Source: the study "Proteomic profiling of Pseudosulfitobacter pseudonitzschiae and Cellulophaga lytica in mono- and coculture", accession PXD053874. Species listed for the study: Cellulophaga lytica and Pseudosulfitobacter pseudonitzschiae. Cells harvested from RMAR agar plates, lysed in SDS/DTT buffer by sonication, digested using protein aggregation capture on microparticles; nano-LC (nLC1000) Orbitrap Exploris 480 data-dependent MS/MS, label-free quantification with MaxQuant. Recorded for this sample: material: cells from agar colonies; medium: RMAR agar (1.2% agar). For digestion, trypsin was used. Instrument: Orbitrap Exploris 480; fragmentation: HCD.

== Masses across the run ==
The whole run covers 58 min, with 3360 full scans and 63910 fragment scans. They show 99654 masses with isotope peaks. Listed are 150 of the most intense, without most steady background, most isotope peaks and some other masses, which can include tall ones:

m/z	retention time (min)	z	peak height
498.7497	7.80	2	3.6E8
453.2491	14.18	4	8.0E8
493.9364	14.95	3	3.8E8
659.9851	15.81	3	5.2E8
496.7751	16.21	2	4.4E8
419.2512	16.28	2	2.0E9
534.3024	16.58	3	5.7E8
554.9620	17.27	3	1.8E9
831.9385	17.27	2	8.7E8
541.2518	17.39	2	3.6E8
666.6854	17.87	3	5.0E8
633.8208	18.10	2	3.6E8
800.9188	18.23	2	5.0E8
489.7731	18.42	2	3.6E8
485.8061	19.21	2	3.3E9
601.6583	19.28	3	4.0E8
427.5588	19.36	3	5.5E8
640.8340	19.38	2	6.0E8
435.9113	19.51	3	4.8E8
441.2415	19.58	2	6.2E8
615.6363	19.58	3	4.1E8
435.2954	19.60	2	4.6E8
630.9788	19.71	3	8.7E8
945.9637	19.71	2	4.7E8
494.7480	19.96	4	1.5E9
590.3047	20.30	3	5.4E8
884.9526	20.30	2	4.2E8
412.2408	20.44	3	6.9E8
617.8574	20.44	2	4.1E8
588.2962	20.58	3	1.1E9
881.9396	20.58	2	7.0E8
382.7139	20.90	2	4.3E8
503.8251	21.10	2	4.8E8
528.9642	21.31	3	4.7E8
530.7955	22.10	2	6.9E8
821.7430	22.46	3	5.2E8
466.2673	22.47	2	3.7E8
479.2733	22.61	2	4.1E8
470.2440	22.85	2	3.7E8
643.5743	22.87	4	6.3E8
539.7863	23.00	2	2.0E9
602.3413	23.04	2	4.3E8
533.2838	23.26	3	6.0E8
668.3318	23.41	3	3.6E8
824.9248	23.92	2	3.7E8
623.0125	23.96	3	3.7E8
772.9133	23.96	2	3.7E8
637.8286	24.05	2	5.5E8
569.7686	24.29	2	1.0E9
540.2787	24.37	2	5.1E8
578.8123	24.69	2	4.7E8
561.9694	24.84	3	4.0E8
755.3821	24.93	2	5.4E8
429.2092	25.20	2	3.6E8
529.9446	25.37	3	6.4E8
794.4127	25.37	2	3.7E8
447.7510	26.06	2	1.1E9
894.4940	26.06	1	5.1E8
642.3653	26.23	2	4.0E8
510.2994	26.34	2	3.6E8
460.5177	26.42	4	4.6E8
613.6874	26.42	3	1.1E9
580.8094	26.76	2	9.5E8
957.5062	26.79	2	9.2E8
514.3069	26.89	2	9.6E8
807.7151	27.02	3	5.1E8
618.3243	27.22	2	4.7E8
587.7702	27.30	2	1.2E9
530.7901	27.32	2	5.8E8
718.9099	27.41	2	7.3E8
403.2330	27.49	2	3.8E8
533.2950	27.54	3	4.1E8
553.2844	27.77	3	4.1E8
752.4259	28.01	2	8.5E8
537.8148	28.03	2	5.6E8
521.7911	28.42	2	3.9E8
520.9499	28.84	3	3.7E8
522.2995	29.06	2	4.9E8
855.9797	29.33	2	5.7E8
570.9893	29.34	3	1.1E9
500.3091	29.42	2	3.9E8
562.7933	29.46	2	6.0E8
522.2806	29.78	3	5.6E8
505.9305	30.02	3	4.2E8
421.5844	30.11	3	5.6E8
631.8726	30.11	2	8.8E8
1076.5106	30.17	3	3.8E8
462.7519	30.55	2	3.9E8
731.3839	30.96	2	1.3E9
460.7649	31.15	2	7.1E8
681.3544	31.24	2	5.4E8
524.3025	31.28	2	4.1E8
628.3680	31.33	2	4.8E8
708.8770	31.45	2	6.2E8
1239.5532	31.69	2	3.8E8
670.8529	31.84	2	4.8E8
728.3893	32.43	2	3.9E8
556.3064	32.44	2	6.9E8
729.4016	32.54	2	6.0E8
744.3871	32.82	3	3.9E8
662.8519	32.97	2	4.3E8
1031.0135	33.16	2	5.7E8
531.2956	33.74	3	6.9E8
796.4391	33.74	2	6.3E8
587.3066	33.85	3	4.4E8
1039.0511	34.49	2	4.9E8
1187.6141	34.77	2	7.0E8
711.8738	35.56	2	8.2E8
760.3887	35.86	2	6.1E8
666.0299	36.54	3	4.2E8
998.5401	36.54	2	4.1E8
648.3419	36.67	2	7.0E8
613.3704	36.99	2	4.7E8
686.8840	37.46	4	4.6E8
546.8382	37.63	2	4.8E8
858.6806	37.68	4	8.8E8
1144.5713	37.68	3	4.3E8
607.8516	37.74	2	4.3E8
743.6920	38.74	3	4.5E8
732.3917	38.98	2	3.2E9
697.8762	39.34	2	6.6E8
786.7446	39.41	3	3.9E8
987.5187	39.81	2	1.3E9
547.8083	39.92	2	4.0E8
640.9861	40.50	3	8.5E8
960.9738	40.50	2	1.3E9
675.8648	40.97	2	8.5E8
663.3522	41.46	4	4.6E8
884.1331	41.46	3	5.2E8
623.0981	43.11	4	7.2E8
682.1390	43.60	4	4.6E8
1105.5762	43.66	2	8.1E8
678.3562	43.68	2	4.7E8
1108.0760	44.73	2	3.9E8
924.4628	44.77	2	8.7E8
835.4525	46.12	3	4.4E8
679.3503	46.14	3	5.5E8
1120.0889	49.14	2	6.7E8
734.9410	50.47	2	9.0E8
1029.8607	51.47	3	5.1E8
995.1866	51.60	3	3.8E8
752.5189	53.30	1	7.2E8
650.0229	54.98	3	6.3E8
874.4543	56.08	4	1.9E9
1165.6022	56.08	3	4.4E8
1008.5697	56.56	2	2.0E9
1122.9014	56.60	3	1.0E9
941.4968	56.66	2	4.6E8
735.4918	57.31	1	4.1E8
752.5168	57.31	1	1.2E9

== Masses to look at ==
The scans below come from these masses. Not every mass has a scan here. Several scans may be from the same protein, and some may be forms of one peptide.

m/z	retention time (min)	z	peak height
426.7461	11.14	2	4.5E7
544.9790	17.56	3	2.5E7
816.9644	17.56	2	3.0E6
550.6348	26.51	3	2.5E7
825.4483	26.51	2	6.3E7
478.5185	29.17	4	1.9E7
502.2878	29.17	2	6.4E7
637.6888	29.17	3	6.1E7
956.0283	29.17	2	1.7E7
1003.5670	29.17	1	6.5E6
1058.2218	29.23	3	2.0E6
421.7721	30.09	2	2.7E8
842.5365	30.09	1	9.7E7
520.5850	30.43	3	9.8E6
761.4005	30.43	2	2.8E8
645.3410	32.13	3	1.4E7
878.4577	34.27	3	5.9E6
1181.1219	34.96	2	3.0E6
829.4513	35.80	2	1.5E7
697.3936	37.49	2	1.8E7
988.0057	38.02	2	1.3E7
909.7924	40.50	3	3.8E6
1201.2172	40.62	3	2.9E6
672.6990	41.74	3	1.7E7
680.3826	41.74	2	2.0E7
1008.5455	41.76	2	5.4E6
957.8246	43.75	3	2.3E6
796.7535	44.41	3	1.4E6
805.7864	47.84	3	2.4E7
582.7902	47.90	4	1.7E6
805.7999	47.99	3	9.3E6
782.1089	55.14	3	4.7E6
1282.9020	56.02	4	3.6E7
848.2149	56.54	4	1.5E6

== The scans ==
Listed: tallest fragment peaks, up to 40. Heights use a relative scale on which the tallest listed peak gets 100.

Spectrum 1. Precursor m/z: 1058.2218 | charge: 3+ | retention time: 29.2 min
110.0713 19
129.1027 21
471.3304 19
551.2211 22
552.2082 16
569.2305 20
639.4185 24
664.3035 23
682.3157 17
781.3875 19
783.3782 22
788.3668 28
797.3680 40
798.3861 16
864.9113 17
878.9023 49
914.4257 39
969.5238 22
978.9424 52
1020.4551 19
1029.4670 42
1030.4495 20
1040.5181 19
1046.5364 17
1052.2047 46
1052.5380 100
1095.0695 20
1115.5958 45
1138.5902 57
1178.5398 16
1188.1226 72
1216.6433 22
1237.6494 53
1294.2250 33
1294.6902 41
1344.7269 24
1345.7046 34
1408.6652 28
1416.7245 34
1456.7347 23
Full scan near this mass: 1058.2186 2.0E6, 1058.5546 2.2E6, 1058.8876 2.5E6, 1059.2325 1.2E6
Shortlist: unassigned

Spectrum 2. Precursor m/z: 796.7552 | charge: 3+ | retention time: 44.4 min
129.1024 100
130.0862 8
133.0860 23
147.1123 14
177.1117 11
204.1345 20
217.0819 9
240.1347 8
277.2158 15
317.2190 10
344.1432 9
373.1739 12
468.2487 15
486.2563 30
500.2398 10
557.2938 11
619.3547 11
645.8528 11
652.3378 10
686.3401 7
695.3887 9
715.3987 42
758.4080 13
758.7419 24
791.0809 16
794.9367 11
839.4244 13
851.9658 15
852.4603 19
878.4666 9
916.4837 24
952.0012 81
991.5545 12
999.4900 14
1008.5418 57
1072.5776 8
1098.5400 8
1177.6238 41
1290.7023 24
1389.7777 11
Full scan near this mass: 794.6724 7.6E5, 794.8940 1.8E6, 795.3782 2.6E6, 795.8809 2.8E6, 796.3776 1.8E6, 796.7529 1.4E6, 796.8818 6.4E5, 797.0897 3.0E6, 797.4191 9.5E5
Shortlist:
- DEKLAENAQVLGELFREELGK (0.99)
Interpreted peaks: 129.1024: y1-H2O, 130.0862: y1-NH3, 147.1123: y1, 204.1345: y2, 217.0819: a2, 317.2190: y3, 373.1739: b3, 468.2487: b4-H2O, 486.2563: b4, 500.2398: b9++, 557.2938: b5, 645.8528: y11++, 686.3401: b6, 695.3887: y12++, 715.3987: y19+++, 758.4080: y20+++, 758.7419: y20+++ M+1, 791.0809: prec-NH3+++, 794.9367: y14++, 851.9658: y15++, 852.4603: y15++ M+1, 878.4666: y7, 916.4837: y16++, 952.0012: y17++, 991.5545: y8, 999.4900: b9, 1008.5418: y18++, 1072.5776: y19++, 1098.5400: b10, 1177.6238: y10, 1290.7023: y11, 1389.7777: y12

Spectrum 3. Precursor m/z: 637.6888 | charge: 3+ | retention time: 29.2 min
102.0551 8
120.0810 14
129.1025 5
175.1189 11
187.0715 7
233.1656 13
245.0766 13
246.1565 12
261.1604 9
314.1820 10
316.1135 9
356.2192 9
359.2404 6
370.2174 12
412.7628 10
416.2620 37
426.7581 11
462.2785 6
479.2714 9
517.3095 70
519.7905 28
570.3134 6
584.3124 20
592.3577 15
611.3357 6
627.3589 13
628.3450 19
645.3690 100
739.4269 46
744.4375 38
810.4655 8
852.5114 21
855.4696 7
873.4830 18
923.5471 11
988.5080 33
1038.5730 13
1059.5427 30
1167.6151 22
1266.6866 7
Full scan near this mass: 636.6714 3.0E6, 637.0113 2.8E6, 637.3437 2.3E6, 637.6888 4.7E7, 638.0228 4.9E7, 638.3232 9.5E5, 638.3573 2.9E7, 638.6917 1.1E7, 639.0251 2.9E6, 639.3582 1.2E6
Shortlist:
- KHNVLFIADEVQTGIAR (0.99)
Interpreted peaks: 102.0551: E immonium, 120.0810: F immonium, 175.1189: y1, 187.0715: internal AD, 233.1656: internal LF-CO, 245.0766: internal DE, 246.1565: y2, 261.1604: internal LF, 314.1820: y6-H2O++, 316.1135: internal ADE, 359.2404: y3, 370.2174: b6++, 416.2620: y4, 426.7581: b7++, 462.2785: b8++, 479.2714: b4, 517.3095: y5, 519.7905: b9++, 584.3124: b10++, 592.3577: b5, 627.3589: y6-H2O, 628.3450: y6-NH3, 645.3690: y6, 739.4269: b6, 744.4375: y7, 852.5114: b7, 855.4696: y8-H2O, 873.4830: y8, 923.5471: b8, 988.5080: y9, 1038.5730: b9, 1059.5427: y10, 1167.6151: b10, 1266.6866: b11

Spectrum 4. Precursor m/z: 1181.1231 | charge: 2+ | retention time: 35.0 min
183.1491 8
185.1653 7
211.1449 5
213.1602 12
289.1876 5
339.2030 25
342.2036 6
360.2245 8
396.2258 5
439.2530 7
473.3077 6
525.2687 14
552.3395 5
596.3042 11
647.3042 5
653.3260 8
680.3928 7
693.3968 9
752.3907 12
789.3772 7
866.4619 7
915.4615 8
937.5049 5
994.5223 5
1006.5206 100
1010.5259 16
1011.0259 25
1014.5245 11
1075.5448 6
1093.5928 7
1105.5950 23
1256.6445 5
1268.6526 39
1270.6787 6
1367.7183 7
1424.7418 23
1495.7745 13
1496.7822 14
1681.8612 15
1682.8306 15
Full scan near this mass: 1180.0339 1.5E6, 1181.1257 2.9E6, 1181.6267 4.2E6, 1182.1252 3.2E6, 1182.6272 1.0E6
Shortlist:
- LVEPIQGEAGVYVPSEGYLAAAK (0.99)
Interpreted peaks: 183.1491: internal PI-CO, 185.1653: a2, 211.1449: internal PI, 213.1602: b2, 289.1876: y3, 339.2030: internal PIQ, 342.2036: b3, 360.2245: y4, 396.2258: internal PIQG, 439.2530: b4, 473.3077: y5, 525.2687: internal PIQGE, 552.3395: b5, 596.3042: internal PIQGEA, 647.3042: internal PSEGYL, 680.3928: b6, 693.3968: y7, 866.4619: b8, 937.5049: b9, 994.5223: b10, 1006.5206: y10, 1010.5259: y20++, 1011.0259: y20++ M+1, 1093.5928: b11, 1105.5950: y11, 1256.6445: b12, 1268.6526: y12, 1367.7183: y13, 1424.7418: y14, 1495.7745: y15, 1496.7822: y15 M+1, 1681.8612: y17

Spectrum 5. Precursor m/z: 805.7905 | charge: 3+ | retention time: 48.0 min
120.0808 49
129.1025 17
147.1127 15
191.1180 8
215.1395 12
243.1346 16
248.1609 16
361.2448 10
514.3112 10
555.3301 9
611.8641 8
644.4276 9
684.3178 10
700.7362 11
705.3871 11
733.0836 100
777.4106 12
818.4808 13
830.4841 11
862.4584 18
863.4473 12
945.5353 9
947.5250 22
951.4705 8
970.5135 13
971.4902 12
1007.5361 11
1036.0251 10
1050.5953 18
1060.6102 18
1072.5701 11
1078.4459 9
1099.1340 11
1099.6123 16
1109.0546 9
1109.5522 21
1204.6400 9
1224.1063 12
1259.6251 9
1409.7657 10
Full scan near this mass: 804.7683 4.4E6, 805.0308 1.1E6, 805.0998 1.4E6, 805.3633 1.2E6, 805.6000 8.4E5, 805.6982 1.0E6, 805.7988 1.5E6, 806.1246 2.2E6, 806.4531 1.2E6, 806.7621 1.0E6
Shortlist:
- FAPPLVMTKEQLLEC[+71.0371]VAIITK (0.90)
Interpreted peaks: 120.0808: F immonium, 129.1025: y1-H2O, 147.1127: y1, 191.1180: a2, 248.1609: y2, 361.2448: y3, 700.7362: y18+++, 733.0836: y19+++, 818.4808: y7, 945.5353: y16++, 947.5250: y8, 1050.5953: y18++, 1060.6102: y9

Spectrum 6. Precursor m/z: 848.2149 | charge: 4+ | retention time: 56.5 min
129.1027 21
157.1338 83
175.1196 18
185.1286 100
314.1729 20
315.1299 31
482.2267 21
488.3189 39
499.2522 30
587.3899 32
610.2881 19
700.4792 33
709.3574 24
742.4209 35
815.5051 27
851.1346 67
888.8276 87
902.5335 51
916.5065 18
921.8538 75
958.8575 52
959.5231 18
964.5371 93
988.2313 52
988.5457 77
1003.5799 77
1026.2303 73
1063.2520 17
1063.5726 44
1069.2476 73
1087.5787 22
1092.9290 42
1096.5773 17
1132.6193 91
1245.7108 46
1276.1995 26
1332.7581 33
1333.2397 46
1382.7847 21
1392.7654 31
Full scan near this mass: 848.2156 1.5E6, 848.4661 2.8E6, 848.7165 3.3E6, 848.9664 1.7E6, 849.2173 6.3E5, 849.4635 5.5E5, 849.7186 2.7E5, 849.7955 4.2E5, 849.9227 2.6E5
Shortlist:
- LAENAQVLGELFREELGKFIETSDLVTLVR (0.99)
Interpreted peaks: 157.1338: a2, 175.1196: y1, 185.1286: b2, 314.1729: b3, 315.1299: internal AEN, 482.2267: b5-NH3, 488.3189: y4, 499.2522: b5, 587.3899: y5, 610.2881: b6-NH3, 700.4792: y6, 709.3574: b7-NH3, 815.5051: y7, 851.1346: y22+++, 888.8276: y23+++, 902.5335: y8, 921.8538: y24+++, 964.5371: y25+++, 1003.5799: y9, 1026.2303: y27+++, 1069.2476: y28+++, 1092.9290: y29+++, 1132.6193: y10, 1245.7108: y11, 1276.1995: y22++, 1392.7654: y12

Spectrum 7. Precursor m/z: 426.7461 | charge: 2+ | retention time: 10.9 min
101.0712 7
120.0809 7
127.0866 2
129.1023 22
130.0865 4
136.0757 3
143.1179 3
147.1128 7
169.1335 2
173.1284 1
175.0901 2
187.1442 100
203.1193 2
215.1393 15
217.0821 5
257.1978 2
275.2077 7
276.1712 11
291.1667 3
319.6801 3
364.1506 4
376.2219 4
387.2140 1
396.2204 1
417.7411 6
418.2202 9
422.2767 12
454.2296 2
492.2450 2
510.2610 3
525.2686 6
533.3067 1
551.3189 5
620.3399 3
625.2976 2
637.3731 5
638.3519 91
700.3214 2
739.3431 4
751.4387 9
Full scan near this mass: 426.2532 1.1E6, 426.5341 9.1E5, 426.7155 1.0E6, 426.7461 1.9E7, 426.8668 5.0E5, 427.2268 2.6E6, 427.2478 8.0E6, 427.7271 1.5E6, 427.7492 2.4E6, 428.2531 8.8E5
Shortlist:
- TLSEFKK (0.99)
Interpreted peaks: 120.0809: F immonium, 129.1023: y1-H2O, 130.0865: y1-NH3, 147.1128: y1, 187.1442: a2, 215.1393: b2, 217.0821: internal SE, 257.1978: y2-H2O, 275.2077: y2, 276.1712: internal FK, 319.6801: y5++, 364.1506: internal SEF, 376.2219: y6++, 417.7411: prec-H2O++, 422.2767: y3, 492.2450: internal SEFK, 533.3067: y4-H2O, 551.3189: y4, 620.3399: y5-H2O, 638.3519: y5, 751.4387: y6

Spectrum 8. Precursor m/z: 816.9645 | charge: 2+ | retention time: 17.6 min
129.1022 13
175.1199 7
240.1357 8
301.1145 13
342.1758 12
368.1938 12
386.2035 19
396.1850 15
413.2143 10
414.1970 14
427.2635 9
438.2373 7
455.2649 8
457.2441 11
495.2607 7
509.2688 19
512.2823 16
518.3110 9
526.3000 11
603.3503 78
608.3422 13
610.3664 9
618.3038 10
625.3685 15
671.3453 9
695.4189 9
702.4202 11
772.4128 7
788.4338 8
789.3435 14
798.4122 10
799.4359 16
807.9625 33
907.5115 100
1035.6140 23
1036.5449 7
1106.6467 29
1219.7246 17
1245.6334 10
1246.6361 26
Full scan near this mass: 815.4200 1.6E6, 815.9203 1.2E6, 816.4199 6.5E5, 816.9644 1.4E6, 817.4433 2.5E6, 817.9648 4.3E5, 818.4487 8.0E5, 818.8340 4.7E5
Shortlist:
- ENGLLAKPTHGNIIR (0.99)
Interpreted peaks: 175.1199: y1, 301.1145: b3, 386.2035: a4, 396.1850: b4-H2O, 414.1970: b4, 509.2688: b5-H2O, 518.3110: y9++, 610.3664: y11++, 695.4189: y13++, 807.9625: prec-H2O++, 907.5115: y8, 1035.6140: y9, 1106.6467: y10, 1219.7246: y11

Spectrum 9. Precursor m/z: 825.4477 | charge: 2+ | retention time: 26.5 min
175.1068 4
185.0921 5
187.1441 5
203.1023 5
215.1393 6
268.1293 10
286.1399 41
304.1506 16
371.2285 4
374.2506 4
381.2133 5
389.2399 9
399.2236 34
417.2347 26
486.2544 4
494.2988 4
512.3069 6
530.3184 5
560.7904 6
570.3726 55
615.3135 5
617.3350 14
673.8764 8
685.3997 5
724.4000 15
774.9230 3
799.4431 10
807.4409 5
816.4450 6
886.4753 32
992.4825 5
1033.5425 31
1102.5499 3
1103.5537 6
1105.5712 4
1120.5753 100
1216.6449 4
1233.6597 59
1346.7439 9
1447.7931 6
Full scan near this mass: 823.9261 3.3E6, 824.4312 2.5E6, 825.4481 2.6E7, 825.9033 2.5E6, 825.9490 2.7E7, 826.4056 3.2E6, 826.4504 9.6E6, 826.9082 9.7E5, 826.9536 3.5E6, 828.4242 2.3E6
Shortlist:
- TTTIISFSNDPVARK (0.99)
Interpreted peaks: 175.1068: a2, 185.0921: b2-H2O, 187.1441: internal TI-CO, 203.1023: b2, 215.1393: internal TI, 286.1399: b3-H2O, 304.1506: b3, 374.2506: y3, 389.2399: a4, 399.2236: b4-H2O, 417.2347: b4, 512.3069: b5-H2O, 530.3184: b5, 560.7904: y10++, 570.3726: y5, 617.3350: y11++, 673.8764: y12++, 685.3997: y6, 724.4000: y13++, 774.9230: y14++, 799.4431: y7, 816.4450: prec-H2O++, 886.4753: y8, 1033.5425: y9, 1103.5537: y10-NH3, 1120.5753: y10, 1233.6597: y11, 1346.7439: y12, 1447.7931: y13

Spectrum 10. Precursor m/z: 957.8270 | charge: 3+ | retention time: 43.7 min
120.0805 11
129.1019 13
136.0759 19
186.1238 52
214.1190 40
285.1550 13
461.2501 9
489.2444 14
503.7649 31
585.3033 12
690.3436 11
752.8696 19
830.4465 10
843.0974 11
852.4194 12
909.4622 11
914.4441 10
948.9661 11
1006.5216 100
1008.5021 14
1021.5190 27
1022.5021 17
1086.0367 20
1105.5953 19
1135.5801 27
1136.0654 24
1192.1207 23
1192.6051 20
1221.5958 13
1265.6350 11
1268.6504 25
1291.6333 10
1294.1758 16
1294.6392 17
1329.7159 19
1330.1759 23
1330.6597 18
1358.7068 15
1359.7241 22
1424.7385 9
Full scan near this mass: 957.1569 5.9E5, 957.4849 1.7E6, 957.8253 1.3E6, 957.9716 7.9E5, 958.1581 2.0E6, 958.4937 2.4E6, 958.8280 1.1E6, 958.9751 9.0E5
Shortlist: no peptide assigned

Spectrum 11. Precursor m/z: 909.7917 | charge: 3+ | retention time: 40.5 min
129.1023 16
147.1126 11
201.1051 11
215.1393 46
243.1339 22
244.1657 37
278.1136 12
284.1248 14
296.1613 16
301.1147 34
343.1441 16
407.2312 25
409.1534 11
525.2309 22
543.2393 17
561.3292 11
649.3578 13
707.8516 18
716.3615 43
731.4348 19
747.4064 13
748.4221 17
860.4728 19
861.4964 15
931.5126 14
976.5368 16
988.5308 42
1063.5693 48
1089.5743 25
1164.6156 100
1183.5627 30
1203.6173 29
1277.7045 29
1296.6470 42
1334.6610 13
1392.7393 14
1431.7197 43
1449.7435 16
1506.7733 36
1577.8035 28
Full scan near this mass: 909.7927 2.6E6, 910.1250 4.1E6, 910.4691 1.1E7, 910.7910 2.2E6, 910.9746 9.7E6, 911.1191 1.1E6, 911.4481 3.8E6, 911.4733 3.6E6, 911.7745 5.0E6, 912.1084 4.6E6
Shortlist:
- ATETFNYDKLLPMNTGAEAVETALK (0.90)
Interpreted peaks: 129.1023: y1-H2O, 147.1126: y1, 284.1248: b3-H2O, 343.1441: internal PMN, 561.3292: y5, 707.8516: y14-NH3++, 716.3615: y14++, 731.4348: y7, 860.4728: y8, 931.5126: y9, 988.5308: y10, 1089.5743: y11, 1183.5627: b10, 1203.6173: y12, 1296.6470: b11, 1334.6610: y13, 1431.7197: y14

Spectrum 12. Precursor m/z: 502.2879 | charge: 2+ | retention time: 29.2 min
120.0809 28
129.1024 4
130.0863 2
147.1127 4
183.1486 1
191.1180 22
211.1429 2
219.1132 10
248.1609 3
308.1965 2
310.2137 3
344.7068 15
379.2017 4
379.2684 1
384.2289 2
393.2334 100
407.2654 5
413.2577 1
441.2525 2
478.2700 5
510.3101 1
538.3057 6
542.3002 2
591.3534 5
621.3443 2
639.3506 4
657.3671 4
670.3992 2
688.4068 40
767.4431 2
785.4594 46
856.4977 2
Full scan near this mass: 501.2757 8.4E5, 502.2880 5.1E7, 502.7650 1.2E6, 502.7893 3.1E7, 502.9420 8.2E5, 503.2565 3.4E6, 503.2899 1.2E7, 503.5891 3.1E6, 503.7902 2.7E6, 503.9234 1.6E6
Compared with scan 5, the neutral mass is about 1411.79 Da lighter. Recurring here: that scan's y1 and y2. Shifted by that mass, divided by the ion's charge: that scan's y18++ to 344.7068 (y6++ here).
Shortlist:
- FAPPLVMTK (0.99)
Interpreted peaks: 120.0809: F immonium, 129.1024: y1-H2O, 130.0863: y1-NH3, 147.1127: y1, 183.1486: internal PL-CO, 191.1180: a2, 211.1429: internal PL, 219.1132: b2, 248.1609: y2, 308.1965: internal PPL, 310.2137: internal PLV, 344.7068: y6++, 379.2017: y3, 384.2289: y7-H2O++, 393.2334: y7++, 407.2654: internal PPLV, 441.2525: internal PLVM, 478.2700: y4, 538.3057: internal PPLVM, 542.3002: internal PLVMT, 591.3534: y5, 639.3506: internal PPLVMT, 670.3992: y6-H2O, 688.4068: y6, 767.4431: y7-H2O, 785.4594: y7, 856.4977: y8

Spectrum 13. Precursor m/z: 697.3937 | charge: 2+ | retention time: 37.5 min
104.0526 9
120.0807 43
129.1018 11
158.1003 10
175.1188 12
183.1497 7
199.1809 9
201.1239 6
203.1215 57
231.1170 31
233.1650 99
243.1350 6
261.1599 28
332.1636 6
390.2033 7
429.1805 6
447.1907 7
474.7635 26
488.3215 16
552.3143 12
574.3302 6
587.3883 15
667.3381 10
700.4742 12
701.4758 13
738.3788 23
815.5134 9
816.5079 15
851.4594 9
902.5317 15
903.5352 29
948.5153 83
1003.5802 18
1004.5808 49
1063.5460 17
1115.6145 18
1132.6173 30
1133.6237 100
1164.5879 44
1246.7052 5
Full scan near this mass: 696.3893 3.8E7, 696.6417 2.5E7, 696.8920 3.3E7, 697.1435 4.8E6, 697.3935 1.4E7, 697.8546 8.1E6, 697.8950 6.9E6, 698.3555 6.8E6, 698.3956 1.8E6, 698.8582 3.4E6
Shortlist:
- FIETSDLVTLVR at M+1 (0.99)
Interpreted peaks: 120.0807: F immonium, 175.1188: y1, 233.1650: a2, 261.1599: b2, 390.2033: b3, 488.3215: y4, 587.3883: y5, 700.4742: y6, 701.4758: y6 M+1, 902.5317: y8, 903.5352: y8 M+1, 1003.5802: y9, 1004.5808: y9 M+1, 1132.6173: y10, 1133.6237: y10 M+1

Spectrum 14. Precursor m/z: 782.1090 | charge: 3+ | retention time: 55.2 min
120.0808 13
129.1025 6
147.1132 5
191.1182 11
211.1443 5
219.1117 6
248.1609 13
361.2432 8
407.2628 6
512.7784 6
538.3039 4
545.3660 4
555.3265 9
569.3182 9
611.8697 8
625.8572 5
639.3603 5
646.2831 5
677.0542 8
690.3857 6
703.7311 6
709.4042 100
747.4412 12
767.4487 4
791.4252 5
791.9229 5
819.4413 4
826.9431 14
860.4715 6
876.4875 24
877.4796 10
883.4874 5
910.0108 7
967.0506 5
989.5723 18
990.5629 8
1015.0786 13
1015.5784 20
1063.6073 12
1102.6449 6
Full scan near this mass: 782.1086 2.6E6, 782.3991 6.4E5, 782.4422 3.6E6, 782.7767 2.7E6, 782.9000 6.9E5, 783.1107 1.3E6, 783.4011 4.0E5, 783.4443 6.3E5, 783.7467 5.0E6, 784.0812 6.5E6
Relative to scan 5, this peptide measures about 71.04 Da lighter. The peaks in common include scan 5's y1, y2 and y3. Moved by the same mass, divided by the ion's charge: scan 5's y7 to 747.4412, y8 to 876.4875, y9 to 989.5723, y16++ to 910.0108, y18++ to 1015.0786.
Shortlist:
- FAPPLVMTKEQLLECVAIITK (0.90)
Interpreted peaks: 120.0808: F immonium, 129.1025: y1-H2O, 147.1132: y1, 191.1182: a2, 219.1117: b2, 248.1609: y2, 361.2432: y3, 407.2628: internal PPLV, 538.3039: internal PPLVM, 545.3660: y5, 677.0542: y18+++, 709.4042: y19+++, 747.4412: y7, 860.4715: y15++, 876.4875: y8, 910.0108: y16++, 989.5723: y9, 1015.0786: y18++, 1015.5784: y18++ M+1, 1063.6073: y19++, 1102.6449: y10

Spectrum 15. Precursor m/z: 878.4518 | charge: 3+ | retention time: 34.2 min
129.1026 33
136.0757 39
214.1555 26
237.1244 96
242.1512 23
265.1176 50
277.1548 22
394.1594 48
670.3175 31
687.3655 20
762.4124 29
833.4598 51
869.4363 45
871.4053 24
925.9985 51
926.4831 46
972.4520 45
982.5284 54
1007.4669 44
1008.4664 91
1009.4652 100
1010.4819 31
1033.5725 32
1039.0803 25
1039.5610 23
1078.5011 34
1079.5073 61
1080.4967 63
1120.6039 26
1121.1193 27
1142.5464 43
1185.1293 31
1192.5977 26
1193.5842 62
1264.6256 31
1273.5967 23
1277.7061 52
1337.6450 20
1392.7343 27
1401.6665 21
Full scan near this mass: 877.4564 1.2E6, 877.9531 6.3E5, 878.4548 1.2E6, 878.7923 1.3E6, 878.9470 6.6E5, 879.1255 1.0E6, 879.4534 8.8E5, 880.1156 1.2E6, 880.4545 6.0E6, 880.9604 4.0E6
Shortlist: none found

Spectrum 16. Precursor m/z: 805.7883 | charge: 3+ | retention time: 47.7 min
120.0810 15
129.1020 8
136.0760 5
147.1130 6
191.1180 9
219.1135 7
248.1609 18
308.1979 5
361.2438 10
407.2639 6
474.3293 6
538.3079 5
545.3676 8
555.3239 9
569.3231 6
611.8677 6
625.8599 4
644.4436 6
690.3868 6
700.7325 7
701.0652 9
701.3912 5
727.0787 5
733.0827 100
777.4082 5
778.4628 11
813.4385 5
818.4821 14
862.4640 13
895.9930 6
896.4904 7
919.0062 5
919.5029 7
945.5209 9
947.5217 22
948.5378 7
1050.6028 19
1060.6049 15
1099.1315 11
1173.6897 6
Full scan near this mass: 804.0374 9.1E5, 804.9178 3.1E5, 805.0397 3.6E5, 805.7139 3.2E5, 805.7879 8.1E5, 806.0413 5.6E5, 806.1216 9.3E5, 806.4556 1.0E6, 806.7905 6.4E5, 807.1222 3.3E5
The same precursor as scan 5 and at about the same time. Shared peaks include scan 5's y3, y7, y8, y9, y16++, y18++, y18+++ and y19+++.
Shortlist:
- FAPPLVMTKEQLLEC[+71.0371]VAIITK (0.90)
Interpreted peaks: 120.0810: F immonium, 129.1020: y1-H2O, 147.1130: y1, 191.1180: a2, 219.1135: b2, 248.1609: y2, 308.1979: internal PPL, 361.2438: y3, 407.2639: internal PPLV, 474.3293: y4, 538.3079: internal PPLVM, 545.3676: y5, 644.4436: y6, 700.7325: y18+++, 701.0652: y18+++ M+1, 733.0827: y19+++, 818.4821: y7, 895.9930: y15++, 896.4904: y15++ M+1, 945.5209: y16++, 947.5217: y8, 1050.6028: y18++, 1060.6049: y9, 1099.1315: y19++, 1173.6897: y10

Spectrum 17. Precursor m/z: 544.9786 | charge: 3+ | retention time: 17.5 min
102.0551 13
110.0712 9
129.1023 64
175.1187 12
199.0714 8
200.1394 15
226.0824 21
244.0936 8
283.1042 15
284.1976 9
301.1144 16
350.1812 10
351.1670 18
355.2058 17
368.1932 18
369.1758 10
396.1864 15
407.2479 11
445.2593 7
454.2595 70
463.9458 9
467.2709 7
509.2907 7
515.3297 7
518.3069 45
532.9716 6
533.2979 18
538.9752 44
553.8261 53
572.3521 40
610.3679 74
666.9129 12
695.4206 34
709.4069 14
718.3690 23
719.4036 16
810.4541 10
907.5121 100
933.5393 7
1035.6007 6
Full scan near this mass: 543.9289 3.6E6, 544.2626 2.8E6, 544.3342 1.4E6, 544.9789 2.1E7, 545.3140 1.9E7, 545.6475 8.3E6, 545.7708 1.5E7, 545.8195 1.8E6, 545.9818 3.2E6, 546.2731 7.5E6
Same neutral mass as scan 8, at another charge and at about the same time. Recurring here: scan 8's b3, y1, y8, y9, y9++, y11++ and y13++.
Shortlist:
- ENGLLAKPTHGNIIR (0.99)
Interpreted peaks: 102.0551: a1, 110.0712: H immonium, 175.1187: y1, 200.1394: internal AK, 226.0824: b2-H2O, 244.0936: b2, 283.1042: b3-H2O, 284.1976: internal GLL, 301.1144: b3, 355.2058: y6++, 396.1864: b4-H2O, 454.2595: y8++, 463.9458: y13+++, 515.3297: y4, 518.3069: y9++, 538.9752: prec-H2O+++, 553.8261: y10++, 572.3521: y5, 610.3679: y11++, 666.9129: y12++, 695.4206: y13++, 709.4069: y6, 810.4541: y7, 907.5121: y8, 1035.6007: y9

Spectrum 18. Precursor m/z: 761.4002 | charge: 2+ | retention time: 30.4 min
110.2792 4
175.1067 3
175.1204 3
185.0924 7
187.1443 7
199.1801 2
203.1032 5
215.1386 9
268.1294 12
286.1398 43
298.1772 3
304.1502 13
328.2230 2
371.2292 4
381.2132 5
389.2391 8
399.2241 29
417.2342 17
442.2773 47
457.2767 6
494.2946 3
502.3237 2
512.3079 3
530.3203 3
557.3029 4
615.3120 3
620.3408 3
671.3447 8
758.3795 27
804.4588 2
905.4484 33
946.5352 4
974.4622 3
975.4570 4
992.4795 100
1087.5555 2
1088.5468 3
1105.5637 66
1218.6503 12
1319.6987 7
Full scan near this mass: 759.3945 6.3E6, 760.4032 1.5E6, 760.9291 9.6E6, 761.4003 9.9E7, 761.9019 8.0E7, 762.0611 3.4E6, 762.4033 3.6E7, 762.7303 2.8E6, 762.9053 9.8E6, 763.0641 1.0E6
Against scan 9, this peptide measures about 128.10 Da lighter. Recurring here: scan 9's b2, b3, b4 and b5. Moved by the same mass: scan 9's y5 to 442.2773 (y4 here), y6 to 557.3029 (y5 here), y7 to 671.3447 (y6 here), y8 to 758.3795 (y7 here), y9 to 905.4484 (y8 here).
Shortlist:
- TTTIISFSNDPVAR (0.99)
Interpreted peaks: 175.1067: a2, 175.1204: y1, 185.0924: b2-H2O, 187.1443: internal TI-CO, 203.1032: b2, 215.1386: internal TI, 286.1398: b3-H2O, 304.1502: b3, 328.2230: internal TII, 389.2391: a4, 399.2241: b4-H2O, 417.2342: b4, 442.2773: y4, 502.3237: a5, 512.3079: b5-H2O, 530.3203: b5, 557.3029: y5, 671.3447: y6, 758.3795: y7, 905.4484: y8, 974.4622: y9-H2O, 975.4570: y9-NH3, 992.4795: y9, 1087.5555: y10-H2O, 1088.5468: y10-NH3, 1105.5637: y10, 1218.6503: y11, 1319.6987: y12

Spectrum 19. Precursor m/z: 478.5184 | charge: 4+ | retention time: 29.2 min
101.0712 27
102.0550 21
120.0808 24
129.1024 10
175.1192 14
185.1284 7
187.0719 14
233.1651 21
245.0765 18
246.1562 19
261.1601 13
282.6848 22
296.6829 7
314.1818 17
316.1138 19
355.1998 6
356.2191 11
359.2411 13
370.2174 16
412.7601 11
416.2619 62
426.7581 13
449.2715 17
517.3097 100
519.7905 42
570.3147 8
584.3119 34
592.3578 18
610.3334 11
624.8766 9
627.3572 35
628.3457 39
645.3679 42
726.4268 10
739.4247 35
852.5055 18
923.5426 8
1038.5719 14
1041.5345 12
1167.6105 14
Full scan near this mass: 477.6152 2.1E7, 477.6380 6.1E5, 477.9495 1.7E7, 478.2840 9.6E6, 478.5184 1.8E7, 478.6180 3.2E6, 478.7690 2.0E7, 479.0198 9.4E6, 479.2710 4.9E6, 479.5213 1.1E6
The same neutral mass as scan 3, in a different charge state and at about the same time. Shared peaks include that scan's b10, b10++, y1, y2, y3, y4, y5 and y6.
Shortlist:
- KHNVLFIADEVQTGIAR (0.99)
Interpreted peaks: 101.0712: Q immonium, 102.0550: E immonium, 120.0808: F immonium, 175.1192: y1, 185.1284: internal IA, 187.0719: internal AD, 233.1651: internal LF-CO, 245.0765: internal DE, 246.1562: y2, 261.1601: internal LF, 296.6829: b5++, 314.1818: y6-H2O++, 316.1138: internal ADE, 359.2411: y3, 370.2174: b6++, 416.2619: y4, 426.7581: b7++, 517.3097: y5, 519.7905: b9++, 584.3119: b10++, 592.3578: b5, 627.3572: y6-H2O, 628.3457: y6-NH3, 645.3679: y6, 726.4268: y7-H2O, 739.4247: b6, 852.5055: b7, 923.5426: b8, 1038.5719: b9, 1041.5345: y10-H2O, 1167.6105: b10

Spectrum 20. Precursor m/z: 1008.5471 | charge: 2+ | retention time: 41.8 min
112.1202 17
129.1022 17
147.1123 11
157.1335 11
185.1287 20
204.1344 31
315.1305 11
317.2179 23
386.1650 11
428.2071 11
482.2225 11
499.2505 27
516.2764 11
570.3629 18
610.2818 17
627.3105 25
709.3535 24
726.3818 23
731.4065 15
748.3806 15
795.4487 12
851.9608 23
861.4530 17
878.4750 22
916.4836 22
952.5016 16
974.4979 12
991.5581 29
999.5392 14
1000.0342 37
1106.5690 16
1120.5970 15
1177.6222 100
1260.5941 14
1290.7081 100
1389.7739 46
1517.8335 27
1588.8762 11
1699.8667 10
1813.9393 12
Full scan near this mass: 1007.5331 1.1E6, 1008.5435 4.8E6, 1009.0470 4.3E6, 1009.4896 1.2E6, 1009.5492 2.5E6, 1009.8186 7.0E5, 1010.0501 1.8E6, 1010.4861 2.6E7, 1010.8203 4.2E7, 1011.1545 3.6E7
Against scan 2, the neutral mass is about 372.16 Da lighter. Shared peaks include that scan's y3, y7, y8, y10, y11, y12, y15++ and y16++. Moved by the same mass: that scan's b5 to 185.1287 (b2 here), b9 to 627.3105 (b6 here), b10 to 726.3818 (b7 here).
Shortlist:
- LAENAQVLGELFREELGK (0.99)
Interpreted peaks: 129.1022: y1-H2O, 147.1123: y1, 157.1335: a2, 185.1287: b2, 204.1344: y2, 315.1305: internal AEN, 317.2179: y3, 386.1650: internal AENA, 482.2225: b5-NH3, 499.2505: b5, 610.2818: b6-NH3, 627.3105: b6, 709.3535: b7-NH3, 726.3818: b7, 731.4065: y6, 851.9608: y15++, 861.4530: y7-NH3, 878.4750: y7, 916.4836: y16++, 991.5581: y8, 999.5392: prec-H2O++, 1000.0342: prec-NH3++, 1120.5970: y9, 1177.6222: y10, 1290.7081: y11, 1389.7739: y12, 1517.8335: y13, 1588.8762: y14, 1699.8667: b15, 1813.9393: y16-H2O

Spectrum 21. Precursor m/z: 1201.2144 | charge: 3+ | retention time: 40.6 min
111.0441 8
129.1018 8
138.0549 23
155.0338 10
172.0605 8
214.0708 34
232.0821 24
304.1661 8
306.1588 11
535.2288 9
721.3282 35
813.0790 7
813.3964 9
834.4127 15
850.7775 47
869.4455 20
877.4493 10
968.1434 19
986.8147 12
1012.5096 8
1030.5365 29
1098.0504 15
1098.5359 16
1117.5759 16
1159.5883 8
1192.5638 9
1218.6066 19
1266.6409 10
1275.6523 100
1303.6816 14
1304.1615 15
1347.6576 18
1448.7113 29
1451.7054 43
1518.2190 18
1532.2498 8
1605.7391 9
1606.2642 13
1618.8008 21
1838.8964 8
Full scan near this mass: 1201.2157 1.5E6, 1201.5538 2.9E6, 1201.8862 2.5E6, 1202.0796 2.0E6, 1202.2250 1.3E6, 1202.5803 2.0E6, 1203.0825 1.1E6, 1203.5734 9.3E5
Shortlist: no reliable match

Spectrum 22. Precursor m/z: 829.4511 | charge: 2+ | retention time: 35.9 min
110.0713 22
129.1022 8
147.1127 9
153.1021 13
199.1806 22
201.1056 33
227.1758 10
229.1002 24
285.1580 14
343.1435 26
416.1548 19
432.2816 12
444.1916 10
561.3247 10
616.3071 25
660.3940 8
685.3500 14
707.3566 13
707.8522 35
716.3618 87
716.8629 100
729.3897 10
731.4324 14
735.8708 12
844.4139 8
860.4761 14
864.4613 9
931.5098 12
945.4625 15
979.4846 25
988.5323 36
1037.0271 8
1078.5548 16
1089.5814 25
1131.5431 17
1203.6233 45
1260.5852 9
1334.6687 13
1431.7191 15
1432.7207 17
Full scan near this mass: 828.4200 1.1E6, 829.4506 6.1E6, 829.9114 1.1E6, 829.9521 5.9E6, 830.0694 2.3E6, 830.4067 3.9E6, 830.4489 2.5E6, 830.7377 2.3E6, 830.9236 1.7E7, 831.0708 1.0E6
Relative to scan 11, this peptide measures about 1069.47 Da lighter. The peaks in common include scan 11's y8, y9, y10, y11, y12, y13, y14 and y14++. Moved by the same mass: scan 11's b11 to 227.1758 (b2 here).
Shortlist:
- LLPMNTGAEAVETALK (0.99)
Interpreted peaks: 129.1022: y1-H2O, 147.1127: y1, 199.1806: a2, 201.1056: internal PM-CO, 227.1758: b2, 229.1002: internal PM, 343.1435: internal PMN, 432.2816: y4, 444.1916: internal PMNT, 561.3247: y5, 660.3940: y6, 707.3566: y14-H2O++, 707.8522: y14-NH3++, 716.3618: y14++, 716.8629: y14++ M+1, 731.4324: y7, 860.4761: y8, 931.5098: y9, 988.5323: y10, 1089.5814: y11, 1203.6233: y12, 1334.6687: y13, 1431.7191: y14, 1432.7207: y14 M+1
Probable second peptide in the scan: GINLEWTDIPEGTGR (2+, m/z 829.41): 285.1580: b3, 616.3071: y6, 729.3897: y7, 844.4139: y8, 945.4625: y9, 1131.5431: y10, 1260.5852: y11

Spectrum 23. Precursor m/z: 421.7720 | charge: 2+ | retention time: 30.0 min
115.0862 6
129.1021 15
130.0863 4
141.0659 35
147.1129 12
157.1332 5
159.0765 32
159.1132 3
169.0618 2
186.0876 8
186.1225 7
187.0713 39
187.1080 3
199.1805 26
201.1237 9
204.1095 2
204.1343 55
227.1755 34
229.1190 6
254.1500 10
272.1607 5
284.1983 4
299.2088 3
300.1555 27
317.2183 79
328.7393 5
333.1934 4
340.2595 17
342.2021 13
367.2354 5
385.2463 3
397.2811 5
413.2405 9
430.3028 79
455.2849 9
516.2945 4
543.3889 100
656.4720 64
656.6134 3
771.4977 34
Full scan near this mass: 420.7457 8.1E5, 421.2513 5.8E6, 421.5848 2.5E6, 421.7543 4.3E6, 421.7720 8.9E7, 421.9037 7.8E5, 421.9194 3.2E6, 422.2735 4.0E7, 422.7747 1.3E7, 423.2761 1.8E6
Shortlist:
- ADILILGK (0.99)
Interpreted peaks: 129.1021: y1-H2O, 130.0863: y1-NH3, 147.1129: y1, 159.0765: a2, 169.0618: b2-H2O, 186.1225: y2-H2O, 187.0713: b2, 187.1080: y2-NH3, 199.1805: internal IL-CO, 201.1237: internal DI-CO, 204.1343: y2, 227.1755: internal IL, 229.1190: internal DI, 272.1607: a3, 284.1983: internal ILG, 299.2088: y3-H2O, 300.1555: b3, 317.2183: y3, 328.7393: y6++, 340.2595: internal ILI, 342.2021: internal DIL, 385.2463: a4, 397.2811: internal LILG, 413.2405: b4, 430.3028: y4, 455.2849: internal DILI, 543.3889: y5, 656.4720: y6, 771.4977: y7

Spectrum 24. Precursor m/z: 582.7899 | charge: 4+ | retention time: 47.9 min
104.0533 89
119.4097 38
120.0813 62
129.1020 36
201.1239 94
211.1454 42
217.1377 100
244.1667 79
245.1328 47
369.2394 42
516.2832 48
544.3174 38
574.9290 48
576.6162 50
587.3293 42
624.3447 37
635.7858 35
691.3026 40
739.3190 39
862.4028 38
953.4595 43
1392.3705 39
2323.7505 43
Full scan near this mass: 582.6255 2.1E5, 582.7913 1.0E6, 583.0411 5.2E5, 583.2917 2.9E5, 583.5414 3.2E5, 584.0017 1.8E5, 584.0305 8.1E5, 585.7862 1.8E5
Shortlist: unknown

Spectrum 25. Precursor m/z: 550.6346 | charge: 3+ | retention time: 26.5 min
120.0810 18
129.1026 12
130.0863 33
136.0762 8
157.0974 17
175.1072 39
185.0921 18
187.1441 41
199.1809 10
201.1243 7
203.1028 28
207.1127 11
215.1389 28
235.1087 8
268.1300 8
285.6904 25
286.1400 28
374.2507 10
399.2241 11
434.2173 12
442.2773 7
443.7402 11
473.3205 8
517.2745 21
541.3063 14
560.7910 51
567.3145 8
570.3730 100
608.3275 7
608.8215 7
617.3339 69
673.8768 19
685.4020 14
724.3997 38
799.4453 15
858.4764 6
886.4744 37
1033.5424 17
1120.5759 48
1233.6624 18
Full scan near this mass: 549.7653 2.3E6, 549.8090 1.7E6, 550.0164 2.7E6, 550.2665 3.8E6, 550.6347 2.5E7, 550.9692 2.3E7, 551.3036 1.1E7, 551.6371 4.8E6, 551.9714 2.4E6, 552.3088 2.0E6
Same neutral mass as scan 9, in a different charge state and at about the same time. Shared peaks include scan 9's y8, y9, y10, y10++, y11, y11++, y12++ and y13++.
Shortlist:
- TTTIISFSNDPVARK (0.99)
Interpreted peaks: 120.0810: F immonium, 129.1026: y1-H2O, 130.0863: y1-NH3, 175.1072: a2, 185.0921: b2-H2O, 187.1441: internal TI-CO, 201.1243: internal IS, 203.1028: b2, 207.1127: internal SF-CO, 215.1389: internal TI, 235.1087: internal SF, 285.6904: y5++, 286.1400: b3-H2O, 374.2507: y3, 399.2241: b4-H2O, 443.7402: y8++, 473.3205: y4, 517.2745: y9++, 560.7910: y10++, 570.3730: y5, 608.3275: y11-H2O++, 608.8215: y11-NH3++, 617.3339: y11++, 673.8768: y12++, 685.4020: y6, 724.3997: y13++, 799.4453: y7, 886.4744: y8, 1033.5424: y9, 1120.5759: y10, 1233.6624: y11

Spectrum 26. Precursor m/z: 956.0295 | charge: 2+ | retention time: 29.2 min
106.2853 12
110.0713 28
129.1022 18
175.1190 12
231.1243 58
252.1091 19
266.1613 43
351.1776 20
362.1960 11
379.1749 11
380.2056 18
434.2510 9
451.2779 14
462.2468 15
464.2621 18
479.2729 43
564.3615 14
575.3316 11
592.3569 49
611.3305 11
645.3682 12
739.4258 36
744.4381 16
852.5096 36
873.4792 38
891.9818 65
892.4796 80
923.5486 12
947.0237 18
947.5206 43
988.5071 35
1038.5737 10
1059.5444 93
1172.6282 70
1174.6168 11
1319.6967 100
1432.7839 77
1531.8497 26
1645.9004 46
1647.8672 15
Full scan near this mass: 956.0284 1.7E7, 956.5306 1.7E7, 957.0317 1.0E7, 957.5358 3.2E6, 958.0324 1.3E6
The same neutral mass as scan 19, at another charge and at about the same time. Recurring here: that scan's b5, b6, b7, b8, b9, y1 and y6.
Shortlist:
- KHNVLFIADEVQTGIAR (0.99)
Interpreted peaks: 110.0713: H immonium, 175.1190: y1, 252.1091: internal HN, 266.1613: b2, 351.1776: internal HNV, 362.1960: b3-H2O, 380.2056: b3, 451.2779: a4, 462.2468: b4-NH3, 464.2621: internal HNVL, 479.2729: b4, 564.3615: a5, 575.3316: b5-NH3, 592.3569: b5, 645.3682: y6, 739.4258: b6, 744.4381: y7, 852.5096: b7, 873.4792: y8, 891.9818: y16++, 892.4796: y16++ M+1, 923.5486: b8, 947.0237: prec-H2O++, 947.5206: prec-NH3++, 988.5071: y9, 1038.5737: b9, 1059.5444: y10, 1172.6282: y11, 1319.6967: y12, 1432.7839: y13, 1531.8497: y14, 1645.9004: y15

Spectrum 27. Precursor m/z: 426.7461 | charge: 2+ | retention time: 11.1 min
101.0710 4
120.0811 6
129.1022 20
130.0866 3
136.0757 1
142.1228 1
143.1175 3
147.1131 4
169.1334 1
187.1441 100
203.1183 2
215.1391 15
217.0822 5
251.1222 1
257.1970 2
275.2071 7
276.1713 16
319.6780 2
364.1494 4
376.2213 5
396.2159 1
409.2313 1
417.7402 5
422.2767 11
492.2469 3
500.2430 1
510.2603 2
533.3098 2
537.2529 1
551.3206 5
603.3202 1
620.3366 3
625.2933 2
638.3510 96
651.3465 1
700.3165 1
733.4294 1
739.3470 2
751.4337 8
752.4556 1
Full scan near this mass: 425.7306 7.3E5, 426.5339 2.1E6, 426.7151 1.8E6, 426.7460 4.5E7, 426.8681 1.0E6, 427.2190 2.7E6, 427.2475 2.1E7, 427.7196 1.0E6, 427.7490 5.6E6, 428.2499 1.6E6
The same precursor as scan 7 and at about the same time. Shared peaks include scan 7's y1, y2, y3, y4, y5, y5++, y6 and y6++.
Shortlist:
- TLSEFKK (0.99)
Interpreted peaks: 120.0811: F immonium, 129.1022: y1-H2O, 130.0866: y1-NH3, 147.1131: y1, 187.1441: a2, 215.1391: b2, 217.0822: internal SE, 257.1970: y2-H2O, 275.2071: y2, 276.1713: internal FK, 319.6780: y5++, 364.1494: internal SEF, 376.2213: y6++, 417.7402: prec-H2O++, 422.2767: y3, 492.2469: internal SEFK, 533.3098: y4-H2O, 551.3206: y4, 620.3366: y5-H2O, 638.3510: y5, 733.4294: y6-H2O, 751.4337: y6

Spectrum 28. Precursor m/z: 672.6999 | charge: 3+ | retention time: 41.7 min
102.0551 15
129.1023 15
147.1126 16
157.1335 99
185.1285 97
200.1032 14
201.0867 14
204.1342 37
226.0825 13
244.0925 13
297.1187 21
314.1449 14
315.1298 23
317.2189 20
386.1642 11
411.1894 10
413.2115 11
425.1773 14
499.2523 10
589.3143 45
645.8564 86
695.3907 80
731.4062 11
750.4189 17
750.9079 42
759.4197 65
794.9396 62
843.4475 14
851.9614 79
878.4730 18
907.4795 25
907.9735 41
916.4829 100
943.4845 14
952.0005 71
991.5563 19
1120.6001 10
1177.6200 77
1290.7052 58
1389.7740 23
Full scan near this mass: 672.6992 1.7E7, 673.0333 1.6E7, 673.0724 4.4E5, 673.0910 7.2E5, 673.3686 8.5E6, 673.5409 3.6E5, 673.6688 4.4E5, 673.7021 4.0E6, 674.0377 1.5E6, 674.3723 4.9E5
Same neutral mass as scan 20, at another charge and at about the same time. The peaks in common include that scan's y7, y8, y9, y10, y11, y12, y15++ and y16++.
Shortlist:
- LAENAQVLGELFREELGK (0.99)
Interpreted peaks: 102.0551: E immonium, 129.1023: y1-H2O, 147.1126: y1, 157.1335: a2, 185.1285: b2, 200.1032: internal AQ, 201.0867: internal AE, 204.1342: y2, 226.0825: internal EN-H2O, 244.0925: internal EN, 297.1187: internal AEN-H2O, 314.1449: internal NAQ, 315.1298: internal AEN, 317.2189: y3, 386.1642: internal AENA, 411.1894: b4-NH3, 413.2115: internal NAQV, 499.2523: b5, 589.3143: y10++, 645.8564: y11++, 695.3907: y12++, 731.4062: y6, 750.4189: y13-H2O++, 750.9079: y13-NH3++, 759.4197: y13++, 794.9396: y14++, 843.4475: y15-NH3++, 851.9614: y15++, 878.4730: y7, 907.4795: y16-H2O++, 907.9735: y16-NH3++, 916.4829: y16++, 943.4845: y17-NH3++, 952.0005: y17++, 991.5563: y8, 1120.6001: y9, 1177.6200: y10, 1290.7052: y11, 1389.7740: y12

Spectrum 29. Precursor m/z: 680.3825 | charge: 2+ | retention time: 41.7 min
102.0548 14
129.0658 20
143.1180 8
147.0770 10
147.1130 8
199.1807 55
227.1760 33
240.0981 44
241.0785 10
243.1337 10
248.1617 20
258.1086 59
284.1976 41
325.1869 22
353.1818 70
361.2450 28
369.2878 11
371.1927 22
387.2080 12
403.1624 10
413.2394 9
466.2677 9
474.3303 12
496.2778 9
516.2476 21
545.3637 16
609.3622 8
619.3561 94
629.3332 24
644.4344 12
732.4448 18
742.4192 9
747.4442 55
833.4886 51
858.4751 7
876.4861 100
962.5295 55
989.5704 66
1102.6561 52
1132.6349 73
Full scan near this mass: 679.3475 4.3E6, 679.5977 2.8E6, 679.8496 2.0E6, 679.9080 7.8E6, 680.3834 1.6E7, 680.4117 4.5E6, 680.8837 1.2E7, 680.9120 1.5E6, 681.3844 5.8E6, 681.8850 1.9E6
Compared with scan 14, the neutral mass is about 984.55 Da lighter. The peaks in common include that scan's y1, y2, y3, y5, y7, y8, y9 and y10.
Shortlist:
- EQLLECVAIITK (0.90)
Interpreted peaks: 102.0548: a1, 147.1130: y1, 199.1807: internal LL-CO, 227.1760: internal LL, 240.0981: b2-H2O, 243.1337: internal LE, 248.1617: y2, 258.1086: b2, 284.1976: internal VAI, 353.1818: b3-H2O, 361.2450: y3, 371.1927: b3, 387.2080: internal CVAI, 403.1624: internal ECVA, 466.2677: b4-H2O, 474.3303: y4, 545.3637: y5, 644.4344: y6, 747.4442: y7, 858.4751: y8-H2O, 876.4861: y8, 989.5704: y9, 1102.6561: y10

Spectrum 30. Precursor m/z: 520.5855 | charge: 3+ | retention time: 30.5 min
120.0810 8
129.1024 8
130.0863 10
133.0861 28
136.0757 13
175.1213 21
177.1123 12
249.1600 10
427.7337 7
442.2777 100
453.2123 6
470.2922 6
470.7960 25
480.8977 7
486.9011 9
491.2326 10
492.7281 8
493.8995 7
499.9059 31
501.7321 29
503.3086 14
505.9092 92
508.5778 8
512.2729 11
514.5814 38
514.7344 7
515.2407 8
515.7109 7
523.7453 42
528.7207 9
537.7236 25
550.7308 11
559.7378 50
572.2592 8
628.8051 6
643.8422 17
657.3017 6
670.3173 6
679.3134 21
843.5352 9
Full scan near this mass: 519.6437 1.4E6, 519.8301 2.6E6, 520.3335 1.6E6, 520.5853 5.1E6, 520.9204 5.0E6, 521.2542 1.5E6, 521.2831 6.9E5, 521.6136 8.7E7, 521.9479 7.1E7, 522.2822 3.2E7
Shortlist:
- TTTIISFSNDPVAR with a calcium ion in place of two protons (+37.947 Da) (unlocalised) (0.40)
Interpreted peaks: 120.0810: F immonium, 175.1213: y1, 442.2777: y4, 486.9011: y13+++, 514.5814: prec-H2O+++, 515.7109: y9++, 572.2592: y10++, 628.8051: y11++, 670.3173: y12-H2O++, 679.3134: y12++

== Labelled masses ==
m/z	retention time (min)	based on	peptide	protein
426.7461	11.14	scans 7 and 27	TLSEFKK	ornithine aminotransferase (F0RH27)
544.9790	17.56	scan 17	ENGLLAKPTHGNIIR	ornithine aminotransferase (F0RH27)
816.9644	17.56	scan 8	ENGLLAKPTHGNIIR	ornithine aminotransferase (F0RH27)
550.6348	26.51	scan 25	TTTIISFSNDPVARK	ornithine aminotransferase (F0RH27)
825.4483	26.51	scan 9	TTTIISFSNDPVARK	ornithine aminotransferase (F0RH27)
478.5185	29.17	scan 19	KHNVLFIADEVQTGIAR	ornithine aminotransferase (F0RH27)
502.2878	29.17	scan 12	FAPPLVMTK	ornithine aminotransferase (F0RH27)
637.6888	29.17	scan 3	KHNVLFIADEVQTGIAR	ornithine aminotransferase (F0RH27)
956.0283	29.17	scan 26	KHNVLFIADEVQTGIAR	ornithine aminotransferase (F0RH27)
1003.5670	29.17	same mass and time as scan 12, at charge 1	FAPPLVMTK	ornithine aminotransferase (F0RH27)
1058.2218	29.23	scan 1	not assigned	-
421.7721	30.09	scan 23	ADILILGK	ornithine aminotransferase (F0RH27)
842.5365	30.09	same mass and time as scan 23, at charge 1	ADILILGK	ornithine aminotransferase (F0RH27)
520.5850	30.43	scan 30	TTTIISFSNDPVAR plus a calcium ion in place of two protons (+37.947 Da), site not determined (only a guess)	ornithine aminotransferase (F0RH27), if the peptide is right
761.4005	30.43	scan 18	TTTIISFSNDPVAR	ornithine aminotransferase (F0RH27)
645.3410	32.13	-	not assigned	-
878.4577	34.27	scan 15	not assigned	-
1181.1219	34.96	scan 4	LVEPIQGEAGVYVPSEGYLAAAK	ornithine aminotransferase (F0RH27)
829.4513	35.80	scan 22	LLPMNTGAEAVETALK	ornithine aminotransferase (F0RH27)
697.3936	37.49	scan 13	FIETSDLVTLVR at M+1	ornithine aminotransferase (F0RH27)
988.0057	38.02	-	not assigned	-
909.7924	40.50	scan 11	ATETFNYDKLLPMNTGAEAVETALK	ornithine aminotransferase (F0RH27)
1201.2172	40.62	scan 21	not assigned	-
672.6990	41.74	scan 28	LAENAQVLGELFREELGK	ornithine aminotransferase (F0RH27)
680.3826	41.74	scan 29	EQLLECVAIITK	ornithine aminotransferase (F0RH27)
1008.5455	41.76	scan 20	LAENAQVLGELFREELGK	ornithine aminotransferase (F0RH27)
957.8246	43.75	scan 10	not assigned	-
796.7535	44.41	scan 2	DEKLAENAQVLGELFREELGK	ornithine aminotransferase (F0RH27)
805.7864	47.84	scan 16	FAPPLVMTKEQLLEC[+71.0371]VAIITK	ornithine aminotransferase (F0RH27)
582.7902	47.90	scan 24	not assigned	-
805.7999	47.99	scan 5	FAPPLVMTKEQLLEC[+71.0371]VAIITK	ornithine aminotransferase (F0RH27)
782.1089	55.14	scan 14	FAPPLVMTKEQLLECVAIITK	ornithine aminotransferase (F0RH27)
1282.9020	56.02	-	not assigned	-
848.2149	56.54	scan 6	LAENAQVLGELFREELGKFIETSDLVTLVR	ornithine aminotransferase (F0RH27)

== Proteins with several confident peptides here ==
- Scans 2, 3, 4, 5, 6, 7, 8, 9, 11, 12, 13, 14, 16, 17, 18, 19, 20, 22, 23, 25, 26, 27, 28 and 29: 16 peptides of ornithine aminotransferase (Celly_0230, F0RH27). These scans cover residues 96-120, 150-164, 198-220, 225-241, 267-274, 324-356 and 384-426 of its 426 residues. Scan 30 may belong here too.